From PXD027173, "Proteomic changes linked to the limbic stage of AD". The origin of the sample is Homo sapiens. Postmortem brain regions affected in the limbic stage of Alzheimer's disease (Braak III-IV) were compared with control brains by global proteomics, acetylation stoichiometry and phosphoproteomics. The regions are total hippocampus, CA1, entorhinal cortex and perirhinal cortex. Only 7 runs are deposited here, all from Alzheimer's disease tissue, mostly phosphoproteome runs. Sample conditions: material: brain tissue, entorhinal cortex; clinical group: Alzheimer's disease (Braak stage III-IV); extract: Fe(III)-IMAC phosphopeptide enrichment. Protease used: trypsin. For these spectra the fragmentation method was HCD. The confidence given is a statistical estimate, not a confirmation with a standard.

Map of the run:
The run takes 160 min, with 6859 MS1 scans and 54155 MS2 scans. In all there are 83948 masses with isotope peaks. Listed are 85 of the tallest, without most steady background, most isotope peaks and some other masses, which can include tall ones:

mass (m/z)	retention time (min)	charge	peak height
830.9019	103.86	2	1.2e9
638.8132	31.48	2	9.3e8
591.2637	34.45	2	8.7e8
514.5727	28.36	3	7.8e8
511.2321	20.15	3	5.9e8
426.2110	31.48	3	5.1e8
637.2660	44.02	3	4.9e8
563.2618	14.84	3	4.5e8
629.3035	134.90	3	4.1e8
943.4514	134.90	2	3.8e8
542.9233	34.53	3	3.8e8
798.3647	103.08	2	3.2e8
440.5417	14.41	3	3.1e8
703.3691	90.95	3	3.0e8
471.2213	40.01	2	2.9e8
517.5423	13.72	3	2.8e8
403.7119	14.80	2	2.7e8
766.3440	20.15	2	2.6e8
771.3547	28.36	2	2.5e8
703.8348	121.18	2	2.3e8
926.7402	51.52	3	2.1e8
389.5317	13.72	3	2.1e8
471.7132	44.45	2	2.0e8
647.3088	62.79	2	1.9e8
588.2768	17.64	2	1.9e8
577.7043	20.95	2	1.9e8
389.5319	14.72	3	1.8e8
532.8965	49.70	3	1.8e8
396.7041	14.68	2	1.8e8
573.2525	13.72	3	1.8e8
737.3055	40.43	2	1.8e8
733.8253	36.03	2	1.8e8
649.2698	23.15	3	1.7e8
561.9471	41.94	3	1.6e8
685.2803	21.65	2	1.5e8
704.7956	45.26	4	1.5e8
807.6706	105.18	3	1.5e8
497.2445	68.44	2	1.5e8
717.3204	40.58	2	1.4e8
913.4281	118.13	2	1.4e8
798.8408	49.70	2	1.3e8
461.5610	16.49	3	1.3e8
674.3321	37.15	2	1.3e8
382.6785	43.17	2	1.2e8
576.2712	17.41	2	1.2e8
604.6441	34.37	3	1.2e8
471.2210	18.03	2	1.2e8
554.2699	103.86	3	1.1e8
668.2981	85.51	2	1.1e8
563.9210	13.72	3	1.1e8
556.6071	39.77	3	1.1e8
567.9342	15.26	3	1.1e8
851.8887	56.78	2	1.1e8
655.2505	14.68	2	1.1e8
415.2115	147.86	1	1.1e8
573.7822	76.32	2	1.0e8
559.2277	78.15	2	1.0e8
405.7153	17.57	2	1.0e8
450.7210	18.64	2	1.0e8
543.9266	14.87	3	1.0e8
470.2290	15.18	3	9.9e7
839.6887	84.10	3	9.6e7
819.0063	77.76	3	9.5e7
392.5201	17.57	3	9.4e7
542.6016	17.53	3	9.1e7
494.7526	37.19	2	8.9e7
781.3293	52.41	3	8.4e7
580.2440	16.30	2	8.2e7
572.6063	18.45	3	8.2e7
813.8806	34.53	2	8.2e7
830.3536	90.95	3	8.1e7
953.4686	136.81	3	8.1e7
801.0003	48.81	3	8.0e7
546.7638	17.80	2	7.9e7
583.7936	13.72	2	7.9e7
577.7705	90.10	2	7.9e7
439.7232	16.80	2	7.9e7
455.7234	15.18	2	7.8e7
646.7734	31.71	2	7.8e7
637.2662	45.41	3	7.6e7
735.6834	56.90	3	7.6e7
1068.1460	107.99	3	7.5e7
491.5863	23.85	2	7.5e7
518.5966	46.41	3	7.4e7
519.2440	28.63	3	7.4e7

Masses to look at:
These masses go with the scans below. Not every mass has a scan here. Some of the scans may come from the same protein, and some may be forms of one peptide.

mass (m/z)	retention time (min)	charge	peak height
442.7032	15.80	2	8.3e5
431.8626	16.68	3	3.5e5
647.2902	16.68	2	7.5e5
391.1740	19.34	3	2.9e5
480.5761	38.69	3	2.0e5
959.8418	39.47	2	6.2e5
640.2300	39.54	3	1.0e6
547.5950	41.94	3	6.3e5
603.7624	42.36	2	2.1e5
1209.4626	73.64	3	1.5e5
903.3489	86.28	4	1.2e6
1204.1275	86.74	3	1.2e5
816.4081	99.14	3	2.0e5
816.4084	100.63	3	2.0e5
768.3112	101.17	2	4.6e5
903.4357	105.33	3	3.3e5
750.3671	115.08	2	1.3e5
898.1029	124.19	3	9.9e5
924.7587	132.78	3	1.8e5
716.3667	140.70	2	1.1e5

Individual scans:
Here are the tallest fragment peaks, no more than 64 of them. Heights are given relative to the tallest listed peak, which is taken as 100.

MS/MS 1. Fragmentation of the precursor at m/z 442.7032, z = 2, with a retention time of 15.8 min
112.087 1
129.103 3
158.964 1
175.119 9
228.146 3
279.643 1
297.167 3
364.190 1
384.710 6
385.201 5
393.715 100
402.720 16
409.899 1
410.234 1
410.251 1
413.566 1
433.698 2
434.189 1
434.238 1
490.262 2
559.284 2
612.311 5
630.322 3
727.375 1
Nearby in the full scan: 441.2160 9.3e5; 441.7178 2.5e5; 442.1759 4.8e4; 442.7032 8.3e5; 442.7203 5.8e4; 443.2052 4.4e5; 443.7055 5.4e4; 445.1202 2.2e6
What each peak is: 175.12 [y1] | 490.26 [y4] | 228.15 [b2] | 559.28 [y5-H3PO4] | 630.32 [y6-H3PO4] | 297.17 [b3-H3PO4] | 410.25 [b4-H3PO4] | 612.31 [b6-H3PO4] | 393.72 [p-H3PO4²⁺] | 433.70 [p-H2O²⁺] | 434.19 [p-NH3²⁺] | 112.09 [immonium R-NH3]
Potential peptides:
- RAS[Phospho]LSDR	0.98

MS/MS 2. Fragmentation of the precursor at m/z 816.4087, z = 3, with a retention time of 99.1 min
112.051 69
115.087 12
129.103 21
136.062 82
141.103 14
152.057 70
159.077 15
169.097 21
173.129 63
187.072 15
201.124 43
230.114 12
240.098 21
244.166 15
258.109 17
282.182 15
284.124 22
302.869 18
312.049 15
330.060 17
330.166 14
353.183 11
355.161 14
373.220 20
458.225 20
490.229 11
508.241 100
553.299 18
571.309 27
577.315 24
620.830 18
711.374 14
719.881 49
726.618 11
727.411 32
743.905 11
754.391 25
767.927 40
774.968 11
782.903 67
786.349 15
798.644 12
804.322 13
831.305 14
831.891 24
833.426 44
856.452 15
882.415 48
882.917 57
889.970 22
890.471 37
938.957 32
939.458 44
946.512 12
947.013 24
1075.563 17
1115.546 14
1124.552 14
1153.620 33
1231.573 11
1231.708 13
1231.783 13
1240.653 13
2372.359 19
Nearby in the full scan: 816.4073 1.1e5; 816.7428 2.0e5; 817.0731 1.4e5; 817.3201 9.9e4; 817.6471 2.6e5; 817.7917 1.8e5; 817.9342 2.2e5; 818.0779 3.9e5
What each peak is: 373.22 [y3] | 727.41 [y6] | 856.45 [y7] | 1153.62 [y10] | 577.32 [y10²⁺] | 1240.65 [y11] | 620.83 [y11²⁺] | 719.88 [y13²⁺] | 831.89 [y15²⁺] | 882.42 [y16²⁺] | 938.96 [y17²⁺] | 201.12 [b2] | 330.17 [b3] | 458.23 [b4] | 571.31 [b5] | 711.37 [y13-NH3²⁺] | 754.39 [y14-H3PO4²⁺] | 782.90 [y15-H3PO4²⁺] | 833.43 [y16-H3PO4²⁺] | 889.97 [y17-H3PO4²⁺] | 946.51 [y18-H3PO4²⁺] | 1115.55 [y20-NH3²⁺] | 553.30 [b5-H2O] | 173.13 [a2] | 159.08 [internal TG] | 230.11 [internal EQ-CO] | 240.10 [internal EQ-H2O] | 258.11 [internal EQ] | 882.92 [y16²⁺+i] | 890.47 [y17-H3PO4²⁺+i] | 939.46 [y17²⁺+i] | 947.01 [y18-H3PO4²⁺+i]
Potential peptides:
- TVEQLLTGS[Phospho]PTSPTVEPEKPTR	0.99

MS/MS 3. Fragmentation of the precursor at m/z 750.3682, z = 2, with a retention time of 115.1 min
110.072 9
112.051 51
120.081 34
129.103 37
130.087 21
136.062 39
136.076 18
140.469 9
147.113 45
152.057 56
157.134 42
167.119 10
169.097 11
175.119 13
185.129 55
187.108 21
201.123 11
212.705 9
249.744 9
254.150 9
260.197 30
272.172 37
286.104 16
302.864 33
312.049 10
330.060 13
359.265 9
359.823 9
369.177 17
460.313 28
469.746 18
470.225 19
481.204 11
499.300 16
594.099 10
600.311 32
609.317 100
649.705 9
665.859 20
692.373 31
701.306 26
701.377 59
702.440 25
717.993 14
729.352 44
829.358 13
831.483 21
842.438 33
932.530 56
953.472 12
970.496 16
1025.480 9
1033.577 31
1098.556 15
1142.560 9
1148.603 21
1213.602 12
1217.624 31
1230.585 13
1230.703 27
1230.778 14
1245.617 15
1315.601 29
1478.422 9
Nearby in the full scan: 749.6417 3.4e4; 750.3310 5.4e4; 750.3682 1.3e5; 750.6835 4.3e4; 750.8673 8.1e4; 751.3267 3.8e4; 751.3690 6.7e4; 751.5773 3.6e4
What each peak is: 147.11 [y1] | 260.20 [y2] | 359.27 [y3] | 460.31 [y4] | 702.44 [y6] | 831.48 [y7] | 932.53 [y8] | 1033.58 [y9] | 1148.60 [y10] | 1315.60 [y11] | 185.13 [b2] | 129.10 [y1-H2O] | 130.09 [y1-NH3] | 1217.62 [y11-H3PO4] | 609.32 [y11-H3PO4²⁺] | 665.86 [y12-H3PO4²⁺] | 167.12 [b2-H2O] | 254.15 [b3-H3PO4] | 369.18 [b4-H3PO4] | 470.23 [b5-H3PO4] | 829.36 [b8-H3PO4] | 1142.56 [b11-H3PO4] | 157.13 [a2] | 701.38 [p-H3PO4²⁺] | 201.12 [internal TV]
Potential peptides:
- ALS[Phospho]DTTEELTVIK	0.99

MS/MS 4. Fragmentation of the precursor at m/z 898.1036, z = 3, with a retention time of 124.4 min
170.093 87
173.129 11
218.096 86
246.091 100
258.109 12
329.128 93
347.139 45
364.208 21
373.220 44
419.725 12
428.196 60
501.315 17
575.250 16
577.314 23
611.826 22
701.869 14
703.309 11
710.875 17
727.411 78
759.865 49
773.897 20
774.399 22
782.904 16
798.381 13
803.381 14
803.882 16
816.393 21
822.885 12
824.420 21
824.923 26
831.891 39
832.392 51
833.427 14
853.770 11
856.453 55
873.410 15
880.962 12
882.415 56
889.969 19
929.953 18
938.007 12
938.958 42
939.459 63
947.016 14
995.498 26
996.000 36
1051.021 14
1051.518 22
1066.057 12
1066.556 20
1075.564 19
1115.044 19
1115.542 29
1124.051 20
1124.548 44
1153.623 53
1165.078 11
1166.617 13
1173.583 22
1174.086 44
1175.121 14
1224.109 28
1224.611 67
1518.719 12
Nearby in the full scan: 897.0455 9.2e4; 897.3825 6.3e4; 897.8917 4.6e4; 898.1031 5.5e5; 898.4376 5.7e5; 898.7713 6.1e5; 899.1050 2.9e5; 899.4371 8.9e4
Compared with scan 2, the neutral mass is about 245.08 Da heavier. Shared peaks include scan 2's y3, y6, y7, y10, y10²⁺, y15²⁺, y16²⁺ and y17²⁺. Moved by the same mass: scan 2's b3 to 575.25 (b5 here), b4 to 703.31 (b6 here), b5 to 816.39 (b7 here).
What each peak is: 373.22 [y3] | 501.32 [y4] | 727.41 [y6] | 364.21 [y6²⁺] | 856.45 [y7] | 1153.62 [y10] | 577.31 [y10²⁺] | 1518.72 [y13] | 759.87 [y13²⁺] | 803.38 [y14²⁺] | 831.89 [y15²⁺] | 882.42 [y16²⁺] | 938.96 [y17²⁺] | 995.50 [y18²⁺] | 1124.05 [y20²⁺] | 1173.58 [y21²⁺] | 1224.11 [y22²⁺] | 246.09 [b2] | 347.14 [b3] | 575.25 [b5] | 703.31 [b6] | 816.39 [b7] | 419.73 [y7-H2O²⁺] | 611.83 [y11-H3PO4²⁺] | 710.88 [y13-H3PO4²⁺] | 782.90 [y15-H3PO4²⁺] | 822.89 [y15-H2O²⁺] | 833.43 [y16-H3PO4²⁺] | 873.41 [y16-H2O²⁺] | 889.97 [y17-H3PO4²⁺] | 929.95 [y17-H2O²⁺] | 1051.02 [y19-NH3²⁺] | 1115.04 [y20-H2O²⁺] | 1115.54 [y20-NH3²⁺] | 1165.08 [y21-NH3²⁺] | 1175.12 [y22-H3PO4²⁺] | 329.13 [b3-H2O] | 428.20 [b4-H2O] | 798.38 [b7-H2O] | 218.10 [a2] | 258.11 [internal EQ] | 803.88 [y14²⁺+i] | 832.39 [y15²⁺+i] | 939.46 [y17²⁺+i] | 996.00 [y18²⁺+i] | 1051.52 [y19-NH3²⁺+i] | 1124.55 [y20²⁺+i] | 1174.09 [y21²⁺+i] | 1224.61 [y22²⁺+i]
Potential peptides:
- NMTVEQLLTGSPTS[Phospho]PTVEPEKPTR	0.98

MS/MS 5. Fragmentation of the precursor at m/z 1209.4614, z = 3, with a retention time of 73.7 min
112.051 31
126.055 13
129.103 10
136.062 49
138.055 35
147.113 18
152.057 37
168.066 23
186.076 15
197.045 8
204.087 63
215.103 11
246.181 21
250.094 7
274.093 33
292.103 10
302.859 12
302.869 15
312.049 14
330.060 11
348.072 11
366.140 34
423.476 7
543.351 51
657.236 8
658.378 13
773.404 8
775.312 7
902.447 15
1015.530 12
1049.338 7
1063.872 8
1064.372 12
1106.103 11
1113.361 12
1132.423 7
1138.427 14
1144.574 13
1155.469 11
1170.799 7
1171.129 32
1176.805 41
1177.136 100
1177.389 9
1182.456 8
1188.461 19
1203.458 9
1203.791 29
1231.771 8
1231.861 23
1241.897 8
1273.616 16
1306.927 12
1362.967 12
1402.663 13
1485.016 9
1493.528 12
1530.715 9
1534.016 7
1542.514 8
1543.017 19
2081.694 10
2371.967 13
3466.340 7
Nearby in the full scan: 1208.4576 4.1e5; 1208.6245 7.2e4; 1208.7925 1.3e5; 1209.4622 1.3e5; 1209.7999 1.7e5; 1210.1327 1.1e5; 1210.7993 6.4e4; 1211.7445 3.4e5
What each peak is: 147.11 [y1] | 246.18 [y2] | 543.35 [y5] | 658.38 [y6] | 773.40 [y7] | 902.45 [y8] | 1015.53 [y9] | 1144.57 [y10] | 1273.62 [y11] | 1402.66 [y12] | 1530.72 [y13] | 215.10 [b2] | 1177.39 [b19²⁺] | 1241.90 [b20²⁺] | 1362.97 [b22²⁺] | 1542.51 [b25²⁺] | 129.10 [y1-H2O] | 657.24 [b6-H3PO4] | 1063.87 [b18-H3PO4²⁺] | 1493.53 [b25-H3PO4²⁺] | 1534.02 [b25-NH3²⁺] | 1176.81 [p-H3PO4³⁺] | 1203.46 [p-H2O³⁺] | 1203.79 [p-NH3³⁺] | 1064.37 [b18-H3PO4²⁺+i] | 1177.14 [p-H3PO4³⁺+i] | 1543.02 [b25²⁺+i]
Potential peptides:
- VDEEDS[Phospho]DEESHHDEM[Oxidation]SEQEEELEDDPTVVK	0.35
- VDEEDSDEESHHDEM[Oxidation]S[Phospho]EQEEELEDDPTVVK	0.30
- VDEEDSDEES[Phospho]HHDEM[Oxidation]SEQEEELEDDPTVVK	0.25
Same sequence; the site is what is uncertain.

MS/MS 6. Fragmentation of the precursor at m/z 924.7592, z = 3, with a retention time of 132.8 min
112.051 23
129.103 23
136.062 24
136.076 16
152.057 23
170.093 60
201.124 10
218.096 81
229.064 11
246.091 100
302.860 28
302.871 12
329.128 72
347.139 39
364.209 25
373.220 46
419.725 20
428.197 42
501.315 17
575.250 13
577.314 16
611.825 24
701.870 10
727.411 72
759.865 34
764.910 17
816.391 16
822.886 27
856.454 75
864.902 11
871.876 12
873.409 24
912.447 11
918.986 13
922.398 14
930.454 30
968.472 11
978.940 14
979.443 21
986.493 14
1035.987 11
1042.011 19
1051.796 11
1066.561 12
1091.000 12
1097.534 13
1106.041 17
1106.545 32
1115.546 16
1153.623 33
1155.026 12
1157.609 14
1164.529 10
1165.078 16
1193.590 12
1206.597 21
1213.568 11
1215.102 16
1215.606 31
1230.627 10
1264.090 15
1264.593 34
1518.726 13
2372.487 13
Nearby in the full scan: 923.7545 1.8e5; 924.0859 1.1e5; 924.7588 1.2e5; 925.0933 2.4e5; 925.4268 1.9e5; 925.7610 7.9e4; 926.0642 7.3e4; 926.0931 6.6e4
Relative to scan 4, this peptide measures about 79.97 Da heavier. The peaks in common include that scan's y4, y6, y6²⁺, y7, y10, y10²⁺, y13 and y13²⁺. Shifted by that mass, divided by the ion's charge: scan 4's y15²⁺ to 871.88, y16²⁺ to 922.40, y17²⁺ to 978.94, y21²⁺ to 1213.57, y22²⁺ to 1264.09.
What each peak is: 373.22 [y3] | 501.32 [y4] | 727.41 [y6] | 364.21 [y6²⁺] | 856.45 [y7] | 1153.62 [y10] | 577.31 [y10²⁺] | 1518.73 [y13] | 759.87 [y13²⁺] | 871.88 [y15²⁺] | 922.40 [y16²⁺] | 978.94 [y17²⁺] | 1213.57 [y21²⁺] | 1264.09 [y22²⁺] | 246.09 [b2] | 347.14 [b3] | 575.25 [b5] | 816.39 [b7] | 419.73 [y7-H2O²⁺] | 611.83 [y11-H3PO4²⁺] | 822.89 [y15-H3PO4²⁺] | 873.41 [y16-H3PO4²⁺] | 986.49 [y18-H3PO4²⁺] | 1091.00 [y19-NH3²⁺] | 1155.03 [y20-H2O²⁺] | 1215.10 [y22-H3PO4²⁺] | 229.06 [b2-NH3] | 329.13 [b3-H2O] | 428.20 [b4-H2O] | 912.45 [b8-NH3] | 218.10 [a2] | 201.12 [internal TV] | 979.44 [y17²⁺+i] | 1215.61 [y22-H3PO4²⁺+i] | 1264.59 [y22²⁺+i]
Potential peptides:
- NMTVEQLLTGS[Phospho]PTS[Phospho]PTVEPEKPTR	0.98

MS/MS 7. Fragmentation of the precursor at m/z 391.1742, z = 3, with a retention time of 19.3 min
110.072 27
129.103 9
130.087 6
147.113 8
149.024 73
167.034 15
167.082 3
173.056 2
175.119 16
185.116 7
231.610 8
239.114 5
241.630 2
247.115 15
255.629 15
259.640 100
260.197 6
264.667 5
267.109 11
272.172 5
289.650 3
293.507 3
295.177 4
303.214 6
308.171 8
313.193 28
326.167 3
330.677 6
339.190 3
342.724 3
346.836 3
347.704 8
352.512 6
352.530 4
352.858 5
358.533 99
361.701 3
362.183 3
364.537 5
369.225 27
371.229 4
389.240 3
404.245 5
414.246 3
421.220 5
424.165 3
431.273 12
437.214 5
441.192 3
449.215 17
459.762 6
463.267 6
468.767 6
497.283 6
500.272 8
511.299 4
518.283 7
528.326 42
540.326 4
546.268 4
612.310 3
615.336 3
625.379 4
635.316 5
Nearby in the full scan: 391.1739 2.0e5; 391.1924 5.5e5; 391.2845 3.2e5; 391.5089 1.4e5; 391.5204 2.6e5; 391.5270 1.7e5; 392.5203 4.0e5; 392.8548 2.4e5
What each peak is: 147.11 [y1] | 260.20 [y2] | 389.24 [y3] | 518.28 [y4] | 615.34 [y5] | 308.17 [y5²⁺] | 129.10 [y1-H2O] | 130.09 [y1-NH3] | 371.23 [y3-H2O] | 500.27 [y4-H2O]
Potential peptides:
- KC[Carbamidomethyl]ST[Phospho]PEEIK	0.50
- KC[Carbamidomethyl]S[Phospho]TPEEIK	0.50
Same sequence; the site is what is uncertain.

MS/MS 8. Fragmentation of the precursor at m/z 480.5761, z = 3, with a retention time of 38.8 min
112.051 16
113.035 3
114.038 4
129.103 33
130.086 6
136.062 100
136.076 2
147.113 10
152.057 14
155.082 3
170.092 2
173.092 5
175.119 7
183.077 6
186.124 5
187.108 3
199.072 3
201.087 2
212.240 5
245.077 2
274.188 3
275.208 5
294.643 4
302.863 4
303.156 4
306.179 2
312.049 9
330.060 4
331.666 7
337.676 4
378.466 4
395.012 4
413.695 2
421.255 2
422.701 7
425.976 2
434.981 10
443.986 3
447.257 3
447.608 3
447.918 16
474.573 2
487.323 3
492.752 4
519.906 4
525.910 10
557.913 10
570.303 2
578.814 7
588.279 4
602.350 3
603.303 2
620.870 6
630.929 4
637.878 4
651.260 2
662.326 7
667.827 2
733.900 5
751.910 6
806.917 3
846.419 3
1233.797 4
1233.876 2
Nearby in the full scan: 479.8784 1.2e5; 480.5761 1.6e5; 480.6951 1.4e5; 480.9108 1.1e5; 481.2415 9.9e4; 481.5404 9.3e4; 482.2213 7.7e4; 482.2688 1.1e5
What each peak is: 147.11 [y1] | 487.32 [y4] | 602.35 [y5] | 846.42 [y7] | 186.12 [b2] | 129.10 [y1-H2O] | 130.09 [y1-NH3] | 578.81 [y10-H3PO4²⁺] | 306.18 [b6-H3PO4²⁺] | 447.92 [p-H3PO4³⁺] | 474.57 [p-H2O³⁺]
Potential peptides:
- GKS[Phospho]LKDEDVLQK	0.90

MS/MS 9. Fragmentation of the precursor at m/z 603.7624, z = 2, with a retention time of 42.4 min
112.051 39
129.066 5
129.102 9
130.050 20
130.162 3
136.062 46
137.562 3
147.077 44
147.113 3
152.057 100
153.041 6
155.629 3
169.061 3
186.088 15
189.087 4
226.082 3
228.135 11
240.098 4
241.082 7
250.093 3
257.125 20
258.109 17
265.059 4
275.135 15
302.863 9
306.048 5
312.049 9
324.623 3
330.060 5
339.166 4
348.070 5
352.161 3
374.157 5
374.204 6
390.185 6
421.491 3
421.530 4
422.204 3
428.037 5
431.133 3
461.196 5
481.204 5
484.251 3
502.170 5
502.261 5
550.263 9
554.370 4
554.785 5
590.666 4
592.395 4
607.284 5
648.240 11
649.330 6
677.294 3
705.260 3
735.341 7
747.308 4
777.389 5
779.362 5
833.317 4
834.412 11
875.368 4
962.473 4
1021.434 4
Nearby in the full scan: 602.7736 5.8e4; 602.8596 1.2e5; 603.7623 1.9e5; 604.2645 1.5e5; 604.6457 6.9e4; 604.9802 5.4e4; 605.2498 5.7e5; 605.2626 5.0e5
What each peak is: 147.08 [y1] | 275.14 [y2] | 374.20 [y3] | 502.26 [y4] | 1021.43 [y9] | 186.09 [b2] | 705.26 [b7] | 833.32 [b8] | 129.07 [y1-H2O] | 130.05 [y1-NH3] | 257.13 [y2-H2O] | 258.11 [y2-NH3] | 484.25 [y4-H2O] | 169.06 [b2-NH3] | 352.16 [b4-H3PO4] | 607.28 [b7-H3PO4] | 735.34 [b8-H3PO4] | 834.41 [b9-H3PO4] | 962.47 [b10-H3PO4] | 648.24 [internal PS[Phospho]PSAQ]
Potential peptides:
- GQPS[Phospho]PSAQVQQ	0.85
- GQPSPS[Phospho]AQVQQ	0.10
Same sequence; the site is what is uncertain.

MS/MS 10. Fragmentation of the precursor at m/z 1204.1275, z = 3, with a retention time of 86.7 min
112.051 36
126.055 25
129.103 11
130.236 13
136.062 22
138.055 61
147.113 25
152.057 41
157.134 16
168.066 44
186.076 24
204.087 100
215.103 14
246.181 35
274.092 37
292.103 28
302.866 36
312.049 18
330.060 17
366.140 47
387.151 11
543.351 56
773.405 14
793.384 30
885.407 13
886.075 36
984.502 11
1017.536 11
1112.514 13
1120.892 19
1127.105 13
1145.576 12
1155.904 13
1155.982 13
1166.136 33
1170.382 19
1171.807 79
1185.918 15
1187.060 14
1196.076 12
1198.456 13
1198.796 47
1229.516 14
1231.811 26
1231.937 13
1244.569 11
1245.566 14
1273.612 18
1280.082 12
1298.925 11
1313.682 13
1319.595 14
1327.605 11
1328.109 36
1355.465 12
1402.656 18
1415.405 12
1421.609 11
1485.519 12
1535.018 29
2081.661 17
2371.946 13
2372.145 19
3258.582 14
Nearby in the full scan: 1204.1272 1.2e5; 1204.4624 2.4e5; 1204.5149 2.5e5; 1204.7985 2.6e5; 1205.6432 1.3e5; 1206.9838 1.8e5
What each peak is: 147.11 [y1] | 246.18 [y2] | 543.35 [y5] | 773.41 [y7] | 1273.61 [y11] | 1402.66 [y12] | 215.10 [b2] | 129.10 [y1-H2O] | 1485.52 [b25-H3PO4²⁺] | 1198.46 [p-NH3³⁺] | 1198.80 [p-NH3³⁺+i]
Potential peptides:
- VDEEDSDEESHHDEMS[Phospho]EQEEELEDDPTVVK	0.30
- VDEEDS[Phospho]DEESHHDEMSEQEEELEDDPTVVK	0.15
- VDEEDSDEES[Phospho]HHDEMSEQEEELEDDPTVVK	0.15
Same sequence; the site is what is uncertain.

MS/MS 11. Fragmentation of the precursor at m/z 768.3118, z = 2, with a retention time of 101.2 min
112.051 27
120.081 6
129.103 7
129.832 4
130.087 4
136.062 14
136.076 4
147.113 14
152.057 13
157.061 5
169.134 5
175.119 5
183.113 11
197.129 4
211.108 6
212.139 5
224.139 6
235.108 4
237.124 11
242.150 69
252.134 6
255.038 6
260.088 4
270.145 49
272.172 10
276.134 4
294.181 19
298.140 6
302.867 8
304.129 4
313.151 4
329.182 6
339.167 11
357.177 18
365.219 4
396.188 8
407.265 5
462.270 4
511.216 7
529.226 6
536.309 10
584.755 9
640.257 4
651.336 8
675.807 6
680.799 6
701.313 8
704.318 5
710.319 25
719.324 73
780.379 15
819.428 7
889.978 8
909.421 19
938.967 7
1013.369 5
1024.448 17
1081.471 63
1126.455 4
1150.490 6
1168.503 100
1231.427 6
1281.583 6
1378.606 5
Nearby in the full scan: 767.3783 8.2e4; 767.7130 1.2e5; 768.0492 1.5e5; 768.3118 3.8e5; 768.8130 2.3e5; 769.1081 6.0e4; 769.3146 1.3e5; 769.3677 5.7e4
What each peak is: 147.11 [y1] | 294.18 [y2] | 407.27 [y3] | 536.31 [y4] | 651.34 [y5] | 780.38 [y6] | 909.42 [y7] | 1024.45 [y8] | 1081.47 [y9] | 1168.50 [y10] | 584.76 [y10²⁺] | 1281.58 [y11] | 255.04 [b2] | 129.10 [y1-H2O] | 130.09 [y1-NH3] | 1150.49 [y10-H2O] | 675.81 [y12-H3PO4²⁺] | 157.06 [b2-H3PO4] | 270.15 [b3-H3PO4] | 357.18 [b4-H3PO4] | 529.23 [b6-H3PO4] | 719.32 [p-H3PO4²⁺] | 260.09 [internal SGD] | 120.08 [immonium F]
Potential peptides:
- SS[Phospho]LSGDEEDELFK	0.85
- S[Phospho]SLSGDEEDELFK	0.10
Same sequence; the site is what is uncertain.

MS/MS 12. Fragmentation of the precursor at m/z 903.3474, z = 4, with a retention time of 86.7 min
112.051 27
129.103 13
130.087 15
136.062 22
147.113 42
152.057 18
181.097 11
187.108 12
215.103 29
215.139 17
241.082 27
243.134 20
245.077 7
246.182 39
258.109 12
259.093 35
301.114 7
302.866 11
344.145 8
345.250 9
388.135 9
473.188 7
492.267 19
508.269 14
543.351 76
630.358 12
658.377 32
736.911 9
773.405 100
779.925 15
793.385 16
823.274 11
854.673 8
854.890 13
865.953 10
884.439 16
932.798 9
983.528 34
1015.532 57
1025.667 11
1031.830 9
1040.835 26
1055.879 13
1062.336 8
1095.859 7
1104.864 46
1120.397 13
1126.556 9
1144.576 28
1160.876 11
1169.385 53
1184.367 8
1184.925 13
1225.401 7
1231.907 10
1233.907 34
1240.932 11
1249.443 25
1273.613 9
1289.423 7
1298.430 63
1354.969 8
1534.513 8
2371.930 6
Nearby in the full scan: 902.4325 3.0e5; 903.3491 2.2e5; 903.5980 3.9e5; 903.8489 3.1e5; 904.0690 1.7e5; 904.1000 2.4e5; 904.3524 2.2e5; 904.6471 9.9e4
What each peak is: 147.11 [y1] | 246.18 [y2] | 345.25 [y3] | 543.35 [y5] | 658.38 [y6] | 773.41 [y7] | 1015.53 [y9] | 508.27 [y9²⁺] | 1144.58 [y10] | 1273.61 [y11] | 215.10 [b2] | 344.15 [b3] | 473.19 [b4] | 932.80 [b15²⁺] | 1040.84 [b17²⁺] | 1104.86 [b18²⁺] | 736.91 [b18³⁺] | 1169.39 [b19²⁺] | 779.93 [b19³⁺] | 1233.91 [b20²⁺] | 1298.43 [b21²⁺] | 865.95 [b21³⁺] | 1354.97 [b22²⁺] | 1534.51 [b25²⁺] | 129.10 [y1-H2O] | 130.09 [y1-NH3] | 215.14 [y4-NH3²⁺] | 884.44 [y8-H2O] | 1126.56 [y10-H2O] | 1031.83 [b17-H2O²⁺] | 1055.88 [b18-H3PO4²⁺] | 1095.86 [b18-H2O²⁺] | 1120.40 [b19-H3PO4²⁺] | 1160.88 [b19-NH3²⁺] | 1184.93 [b20-H3PO4²⁺] | 1225.40 [b20-NH3²⁺] | 1249.44 [b21-H3PO4²⁺] | 1289.42 [b21-H2O²⁺] | 187.11 [a2] | 241.08 [internal EE-H2O] | 243.13 [internal EL] | 245.08 [internal DE] | 258.11 [internal EQ] | 259.09 [internal EE] | 388.14 [internal EEE]
Potential peptides:
- VDEEDS[Phospho]DEESHHDEMSEQEEELEDDPTVVK	0.50
- VDEEDSDEES[Phospho]HHDEMSEQEEELEDDPTVVK	0.45
Same sequence; the site is what is uncertain.

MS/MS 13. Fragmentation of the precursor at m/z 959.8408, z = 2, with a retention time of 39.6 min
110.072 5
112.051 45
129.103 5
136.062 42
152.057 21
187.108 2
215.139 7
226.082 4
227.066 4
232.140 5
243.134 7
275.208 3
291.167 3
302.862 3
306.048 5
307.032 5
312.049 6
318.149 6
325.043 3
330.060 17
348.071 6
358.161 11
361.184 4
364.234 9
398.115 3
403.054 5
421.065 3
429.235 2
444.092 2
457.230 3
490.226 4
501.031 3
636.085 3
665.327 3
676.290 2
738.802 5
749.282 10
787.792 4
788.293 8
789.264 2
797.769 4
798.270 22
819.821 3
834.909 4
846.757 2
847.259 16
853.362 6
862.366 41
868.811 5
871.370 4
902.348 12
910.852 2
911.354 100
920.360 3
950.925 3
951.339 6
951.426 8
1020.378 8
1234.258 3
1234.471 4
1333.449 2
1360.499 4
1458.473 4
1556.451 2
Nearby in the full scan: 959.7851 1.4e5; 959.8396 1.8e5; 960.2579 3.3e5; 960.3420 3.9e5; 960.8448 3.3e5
What each peak is: 232.14 [y2] | 361.18 [y3] | 490.23 [y4] | 676.29 [y6] | 846.76 [y14²⁺] | 364.23 [b3] | 665.33 [b6] | 797.77 [y14-H3PO4²⁺] | 910.85 [p-H3PO4²⁺] | 110.07 [immonium H]
Potential peptides:
- LIHGEDS[Phospho]DS[Phospho]EGEEEGR	0.90

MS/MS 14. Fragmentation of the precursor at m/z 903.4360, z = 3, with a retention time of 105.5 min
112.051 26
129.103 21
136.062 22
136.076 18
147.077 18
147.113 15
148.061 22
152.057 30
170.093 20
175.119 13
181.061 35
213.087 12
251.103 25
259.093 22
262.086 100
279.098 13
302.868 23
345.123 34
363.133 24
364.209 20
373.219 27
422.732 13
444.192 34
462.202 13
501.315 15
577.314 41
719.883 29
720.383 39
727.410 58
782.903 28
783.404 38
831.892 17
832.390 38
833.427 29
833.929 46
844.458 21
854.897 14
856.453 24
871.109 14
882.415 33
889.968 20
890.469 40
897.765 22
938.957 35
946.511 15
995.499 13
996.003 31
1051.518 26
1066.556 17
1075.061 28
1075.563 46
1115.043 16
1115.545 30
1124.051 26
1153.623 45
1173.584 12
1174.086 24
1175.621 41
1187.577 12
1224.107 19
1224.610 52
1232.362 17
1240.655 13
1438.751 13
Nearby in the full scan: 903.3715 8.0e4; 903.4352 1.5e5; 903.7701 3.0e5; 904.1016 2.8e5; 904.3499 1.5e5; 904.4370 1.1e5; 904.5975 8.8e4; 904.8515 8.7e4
Relative to scan 4, this peptide measures about 16.00 Da heavier. Shared peaks include scan 4's y10²⁺, y15²⁺, y16²⁺, y17²⁺, y18²⁺, y20²⁺, y21²⁺ and y22²⁺. Moved by the same mass: scan 4's b2 to 262.09, b3 to 363.13, b7 to 832.39.
What each peak is: 175.12 [y1] | 373.22 [y3] | 501.32 [y4] | 727.41 [y6] | 364.21 [y6²⁺] | 856.45 [y7] | 1153.62 [y10] | 577.31 [y10²⁺] | 1240.66 [y11] | 1438.75 [y13] | 719.88 [y13²⁺] | 831.89 [y15²⁺] | 882.42 [y16²⁺] | 938.96 [y17²⁺] | 995.50 [y18²⁺] | 1124.05 [y20²⁺] | 1173.58 [y21²⁺] | 1224.11 [y22²⁺] | 262.09 [b2] | 363.13 [b3] | 462.20 [b4] | 832.39 [b7] | 782.90 [y15-H3PO4²⁺] | 833.43 [y16-H3PO4²⁺] | 889.97 [y17-H3PO4²⁺] | 946.51 [y18-H3PO4²⁺] | 1075.06 [y20-H3PO4²⁺] | 1115.04 [y20-H2O²⁺] | 1115.55 [y20-NH3²⁺] | 345.12 [b3-H2O] | 444.19 [b4-H2O] | 897.77 [p-NH3³⁺] | 720.38 [y13²⁺+i] | 783.40 [y15-H3PO4²⁺+i] | 833.93 [y16-H3PO4²⁺+i] | 890.47 [y17-H3PO4²⁺+i] | 996.00 [y18²⁺+i] | 1075.56 [y20-H3PO4²⁺+i] | 1174.09 [y21²⁺+i] | 1224.61 [y22²⁺+i]
Potential peptides:
- NM[Oxidation]TVEQLLTGS[Phospho]PTSPTVEPEKPTR	0.99

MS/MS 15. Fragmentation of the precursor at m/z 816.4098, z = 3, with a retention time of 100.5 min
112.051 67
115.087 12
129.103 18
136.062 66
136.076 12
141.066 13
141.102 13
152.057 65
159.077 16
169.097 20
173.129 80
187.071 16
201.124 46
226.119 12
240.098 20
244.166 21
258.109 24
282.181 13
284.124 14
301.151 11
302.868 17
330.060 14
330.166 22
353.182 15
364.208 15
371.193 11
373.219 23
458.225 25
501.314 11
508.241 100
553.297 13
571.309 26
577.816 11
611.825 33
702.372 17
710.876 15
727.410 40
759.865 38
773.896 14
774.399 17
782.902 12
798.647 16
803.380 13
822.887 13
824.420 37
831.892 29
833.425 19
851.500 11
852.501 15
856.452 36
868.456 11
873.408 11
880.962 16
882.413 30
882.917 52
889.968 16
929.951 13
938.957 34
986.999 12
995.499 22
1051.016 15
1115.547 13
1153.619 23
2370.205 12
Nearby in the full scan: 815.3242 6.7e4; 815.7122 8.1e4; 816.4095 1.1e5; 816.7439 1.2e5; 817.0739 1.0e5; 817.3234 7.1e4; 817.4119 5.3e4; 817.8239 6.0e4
Same precursor as scan 2. A modification may sit on another residue here, which would move the fragments between the two sites. Shared peaks include scan 2's b5, y3, y6, y7, y10, y15²⁺, y16²⁺ and y17²⁺.
What each peak is: 373.22 [y3] | 501.31 [y4] | 727.41 [y6] | 364.21 [y6²⁺] | 856.45 [y7] | 1153.62 [y10] | 759.87 [y13²⁺] | 803.38 [y14²⁺] | 831.89 [y15²⁺] | 882.41 [y16²⁺] | 938.96 [y17²⁺] | 995.50 [y18²⁺] | 201.12 [b2] | 330.17 [b3] | 458.23 [b4] | 571.31 [b5] | 611.83 [y11-H3PO4²⁺] | 710.88 [y13-H3PO4²⁺] | 782.90 [y15-H3PO4²⁺] | 822.89 [y15-H2O²⁺] | 833.43 [y16-H3PO4²⁺] | 873.41 [y16-H2O²⁺] | 889.97 [y17-H3PO4²⁺] | 929.95 [y17-H2O²⁺] | 1051.02 [y19-NH3²⁺] | 553.30 [b5-H2O] | 173.13 [a2] | 141.07 [internal TG-H2O] | 159.08 [internal TG] | 240.10 [internal EQ-H2O] | 258.11 [internal EQ] | 353.18 [internal EQL-H2O] | 371.19 [internal EQL] | 882.92 [y16²⁺+i]
Potential peptides:
- TVEQLLTGSPTS[Phospho]PTVEPEKPTR	0.98

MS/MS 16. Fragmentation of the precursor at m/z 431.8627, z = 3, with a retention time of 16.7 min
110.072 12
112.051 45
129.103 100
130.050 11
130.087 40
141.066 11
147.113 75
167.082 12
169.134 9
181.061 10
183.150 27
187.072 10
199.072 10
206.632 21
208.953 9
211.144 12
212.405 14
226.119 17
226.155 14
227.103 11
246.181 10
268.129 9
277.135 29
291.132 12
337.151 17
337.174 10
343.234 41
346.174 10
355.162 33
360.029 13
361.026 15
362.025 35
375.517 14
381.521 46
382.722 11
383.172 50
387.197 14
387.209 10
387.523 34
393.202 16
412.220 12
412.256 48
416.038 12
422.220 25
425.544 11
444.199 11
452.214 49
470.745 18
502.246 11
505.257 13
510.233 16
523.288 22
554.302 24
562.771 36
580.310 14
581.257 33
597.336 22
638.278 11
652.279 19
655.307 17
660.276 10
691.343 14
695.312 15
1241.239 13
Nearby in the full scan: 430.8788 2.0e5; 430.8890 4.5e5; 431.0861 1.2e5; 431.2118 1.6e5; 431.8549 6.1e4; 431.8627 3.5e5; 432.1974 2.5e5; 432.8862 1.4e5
What each peak is: 147.11 [y1] | 246.18 [y2] | 343.23 [y3] | 510.23 [y4] | 695.31 [y6] | 129.10 [y1-H2O] | 130.09 [y1-NH3] | 412.26 [y4-H3PO4] | 206.63 [y4-H3PO4²⁺] | 597.34 [y6-H3PO4] | 412.22 [y8-H3PO4²⁺] | 355.16 [b3-H2O] | 452.21 [b4-H2O] | 227.10 [b4-NH3²⁺] | 581.26 [b5-H2O] | 291.13 [b5-H2O²⁺]
Potential peptides:
- EDKPEGQS[Phospho]PVK	0.99

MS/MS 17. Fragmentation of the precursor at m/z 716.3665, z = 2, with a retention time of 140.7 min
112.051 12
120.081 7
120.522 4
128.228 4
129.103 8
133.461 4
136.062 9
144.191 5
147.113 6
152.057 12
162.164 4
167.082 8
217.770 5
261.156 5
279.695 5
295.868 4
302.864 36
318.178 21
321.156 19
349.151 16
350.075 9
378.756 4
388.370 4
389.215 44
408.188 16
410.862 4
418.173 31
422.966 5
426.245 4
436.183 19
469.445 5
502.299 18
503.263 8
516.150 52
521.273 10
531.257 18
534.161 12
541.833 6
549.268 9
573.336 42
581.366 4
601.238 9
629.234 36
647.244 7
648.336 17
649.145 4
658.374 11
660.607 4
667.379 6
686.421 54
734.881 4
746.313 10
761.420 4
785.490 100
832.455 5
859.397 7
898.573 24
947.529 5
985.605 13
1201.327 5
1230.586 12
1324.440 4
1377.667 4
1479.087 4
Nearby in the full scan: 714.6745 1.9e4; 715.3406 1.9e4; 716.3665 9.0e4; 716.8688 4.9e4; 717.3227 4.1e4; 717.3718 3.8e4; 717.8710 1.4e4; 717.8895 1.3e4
What each peak is: 147.11 [y1] | 261.16 [y2] | 318.18 [y3] | 389.22 [y4] | 502.30 [y5] | 573.34 [y6] | 686.42 [y7] | 785.49 [y8] | 898.57 [y9] | 985.61 [y10] | 541.83 [y11²⁺] | 350.08 [b3] | 534.16 [b5] | 647.24 [b6] | 746.31 [b7] | 859.40 [b8] | 129.10 [y1-H2O] | 349.15 [b4-H3PO4] | 436.18 [b5-H3PO4] | 516.15 [b5-H2O] | 549.27 [b6-H3PO4] | 629.23 [b6-H2O] | 648.34 [b7-H3PO4] | 761.42 [b8-H3PO4] | 832.46 [b9-H3PO4] | 667.38 [p-H3PO4²⁺] | 581.37 [internal PSIVIA]
Potential peptides:
- [Gln->pyro-Glu]-QAS[Phospho]PSIVIALAGNK	0.99

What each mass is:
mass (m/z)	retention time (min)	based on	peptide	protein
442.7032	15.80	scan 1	RAS[Phospho]LSDR	PPP1R16B
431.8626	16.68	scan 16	EDKPEGQS[Phospho]PVK	UBE2O
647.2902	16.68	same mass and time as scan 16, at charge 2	EDKPEGQS[Phospho]PVK	UBE2O
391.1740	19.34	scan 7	KC[Carbamidomethyl]ST[Phospho]PEEIK (site uncertain)	DSTN
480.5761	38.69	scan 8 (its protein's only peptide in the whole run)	GKS[Phospho]LKDEDVLQK	TECR (rests on one peptide)
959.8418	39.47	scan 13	LIHGEDS[Phospho]DS[Phospho]EGEEEGR	UBE2O
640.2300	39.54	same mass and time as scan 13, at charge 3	LIHGEDS[Phospho]DS[Phospho]EGEEEGR	UBE2O
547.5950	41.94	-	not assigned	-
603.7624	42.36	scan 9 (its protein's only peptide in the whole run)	GQPS[Phospho]PSAQVQQ (site uncertain)	MAPK10 (rests on one peptide)
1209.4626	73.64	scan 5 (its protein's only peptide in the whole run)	VDEEDS[Phospho]DEESHHDEM[Oxidation]SEQEEELEDDPTVVK (site uncertain)	MTRES1 (rests on one peptide)
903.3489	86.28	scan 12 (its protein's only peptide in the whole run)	VDEEDS[Phospho]DEESHHDEMSEQEEELEDDPTVVK (site uncertain)	MTRES1 (rests on one peptide)
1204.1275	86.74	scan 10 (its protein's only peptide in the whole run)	VDEEDSDEESHHDEMS[Phospho]EQEEELEDDPTVVK (only a guess)	MTRES1, if the peptide is right (rests on one peptide)
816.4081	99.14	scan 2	TVEQLLTGS[Phospho]PTSPTVEPEKPTR	UBE2O
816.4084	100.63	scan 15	TVEQLLTGSPTS[Phospho]PTVEPEKPTR	UBE2O
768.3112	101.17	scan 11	SS[Phospho]LSGDEEDELFK (site uncertain)	FKBP15
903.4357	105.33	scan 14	NM[Oxidation]TVEQLLTGS[Phospho]PTSPTVEPEKPTR	UBE2O
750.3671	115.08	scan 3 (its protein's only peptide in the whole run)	ALS[Phospho]DTTEELTVIK	SLC2A12 (rests on one peptide)
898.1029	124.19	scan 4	NMTVEQLLTGSPTS[Phospho]PTVEPEKPTR	UBE2O
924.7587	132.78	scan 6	NMTVEQLLTGS[Phospho]PTS[Phospho]PTVEPEKPTR	UBE2O
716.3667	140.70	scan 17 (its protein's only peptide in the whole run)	[Gln->pyro-Glu]-QAS[Phospho]PSIVIALAGNK	RAB5B (rests on one peptide)

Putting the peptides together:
- Scans 2, 4, 6, 13, 14, 15 and 16: 4 peptides of (E3-independent) E2 ubiquitin-conjugating enzyme (UBE2O, Q9C0C9). These scans cover residues 81-96, 826-849 and 889-899 of its 1292 residues.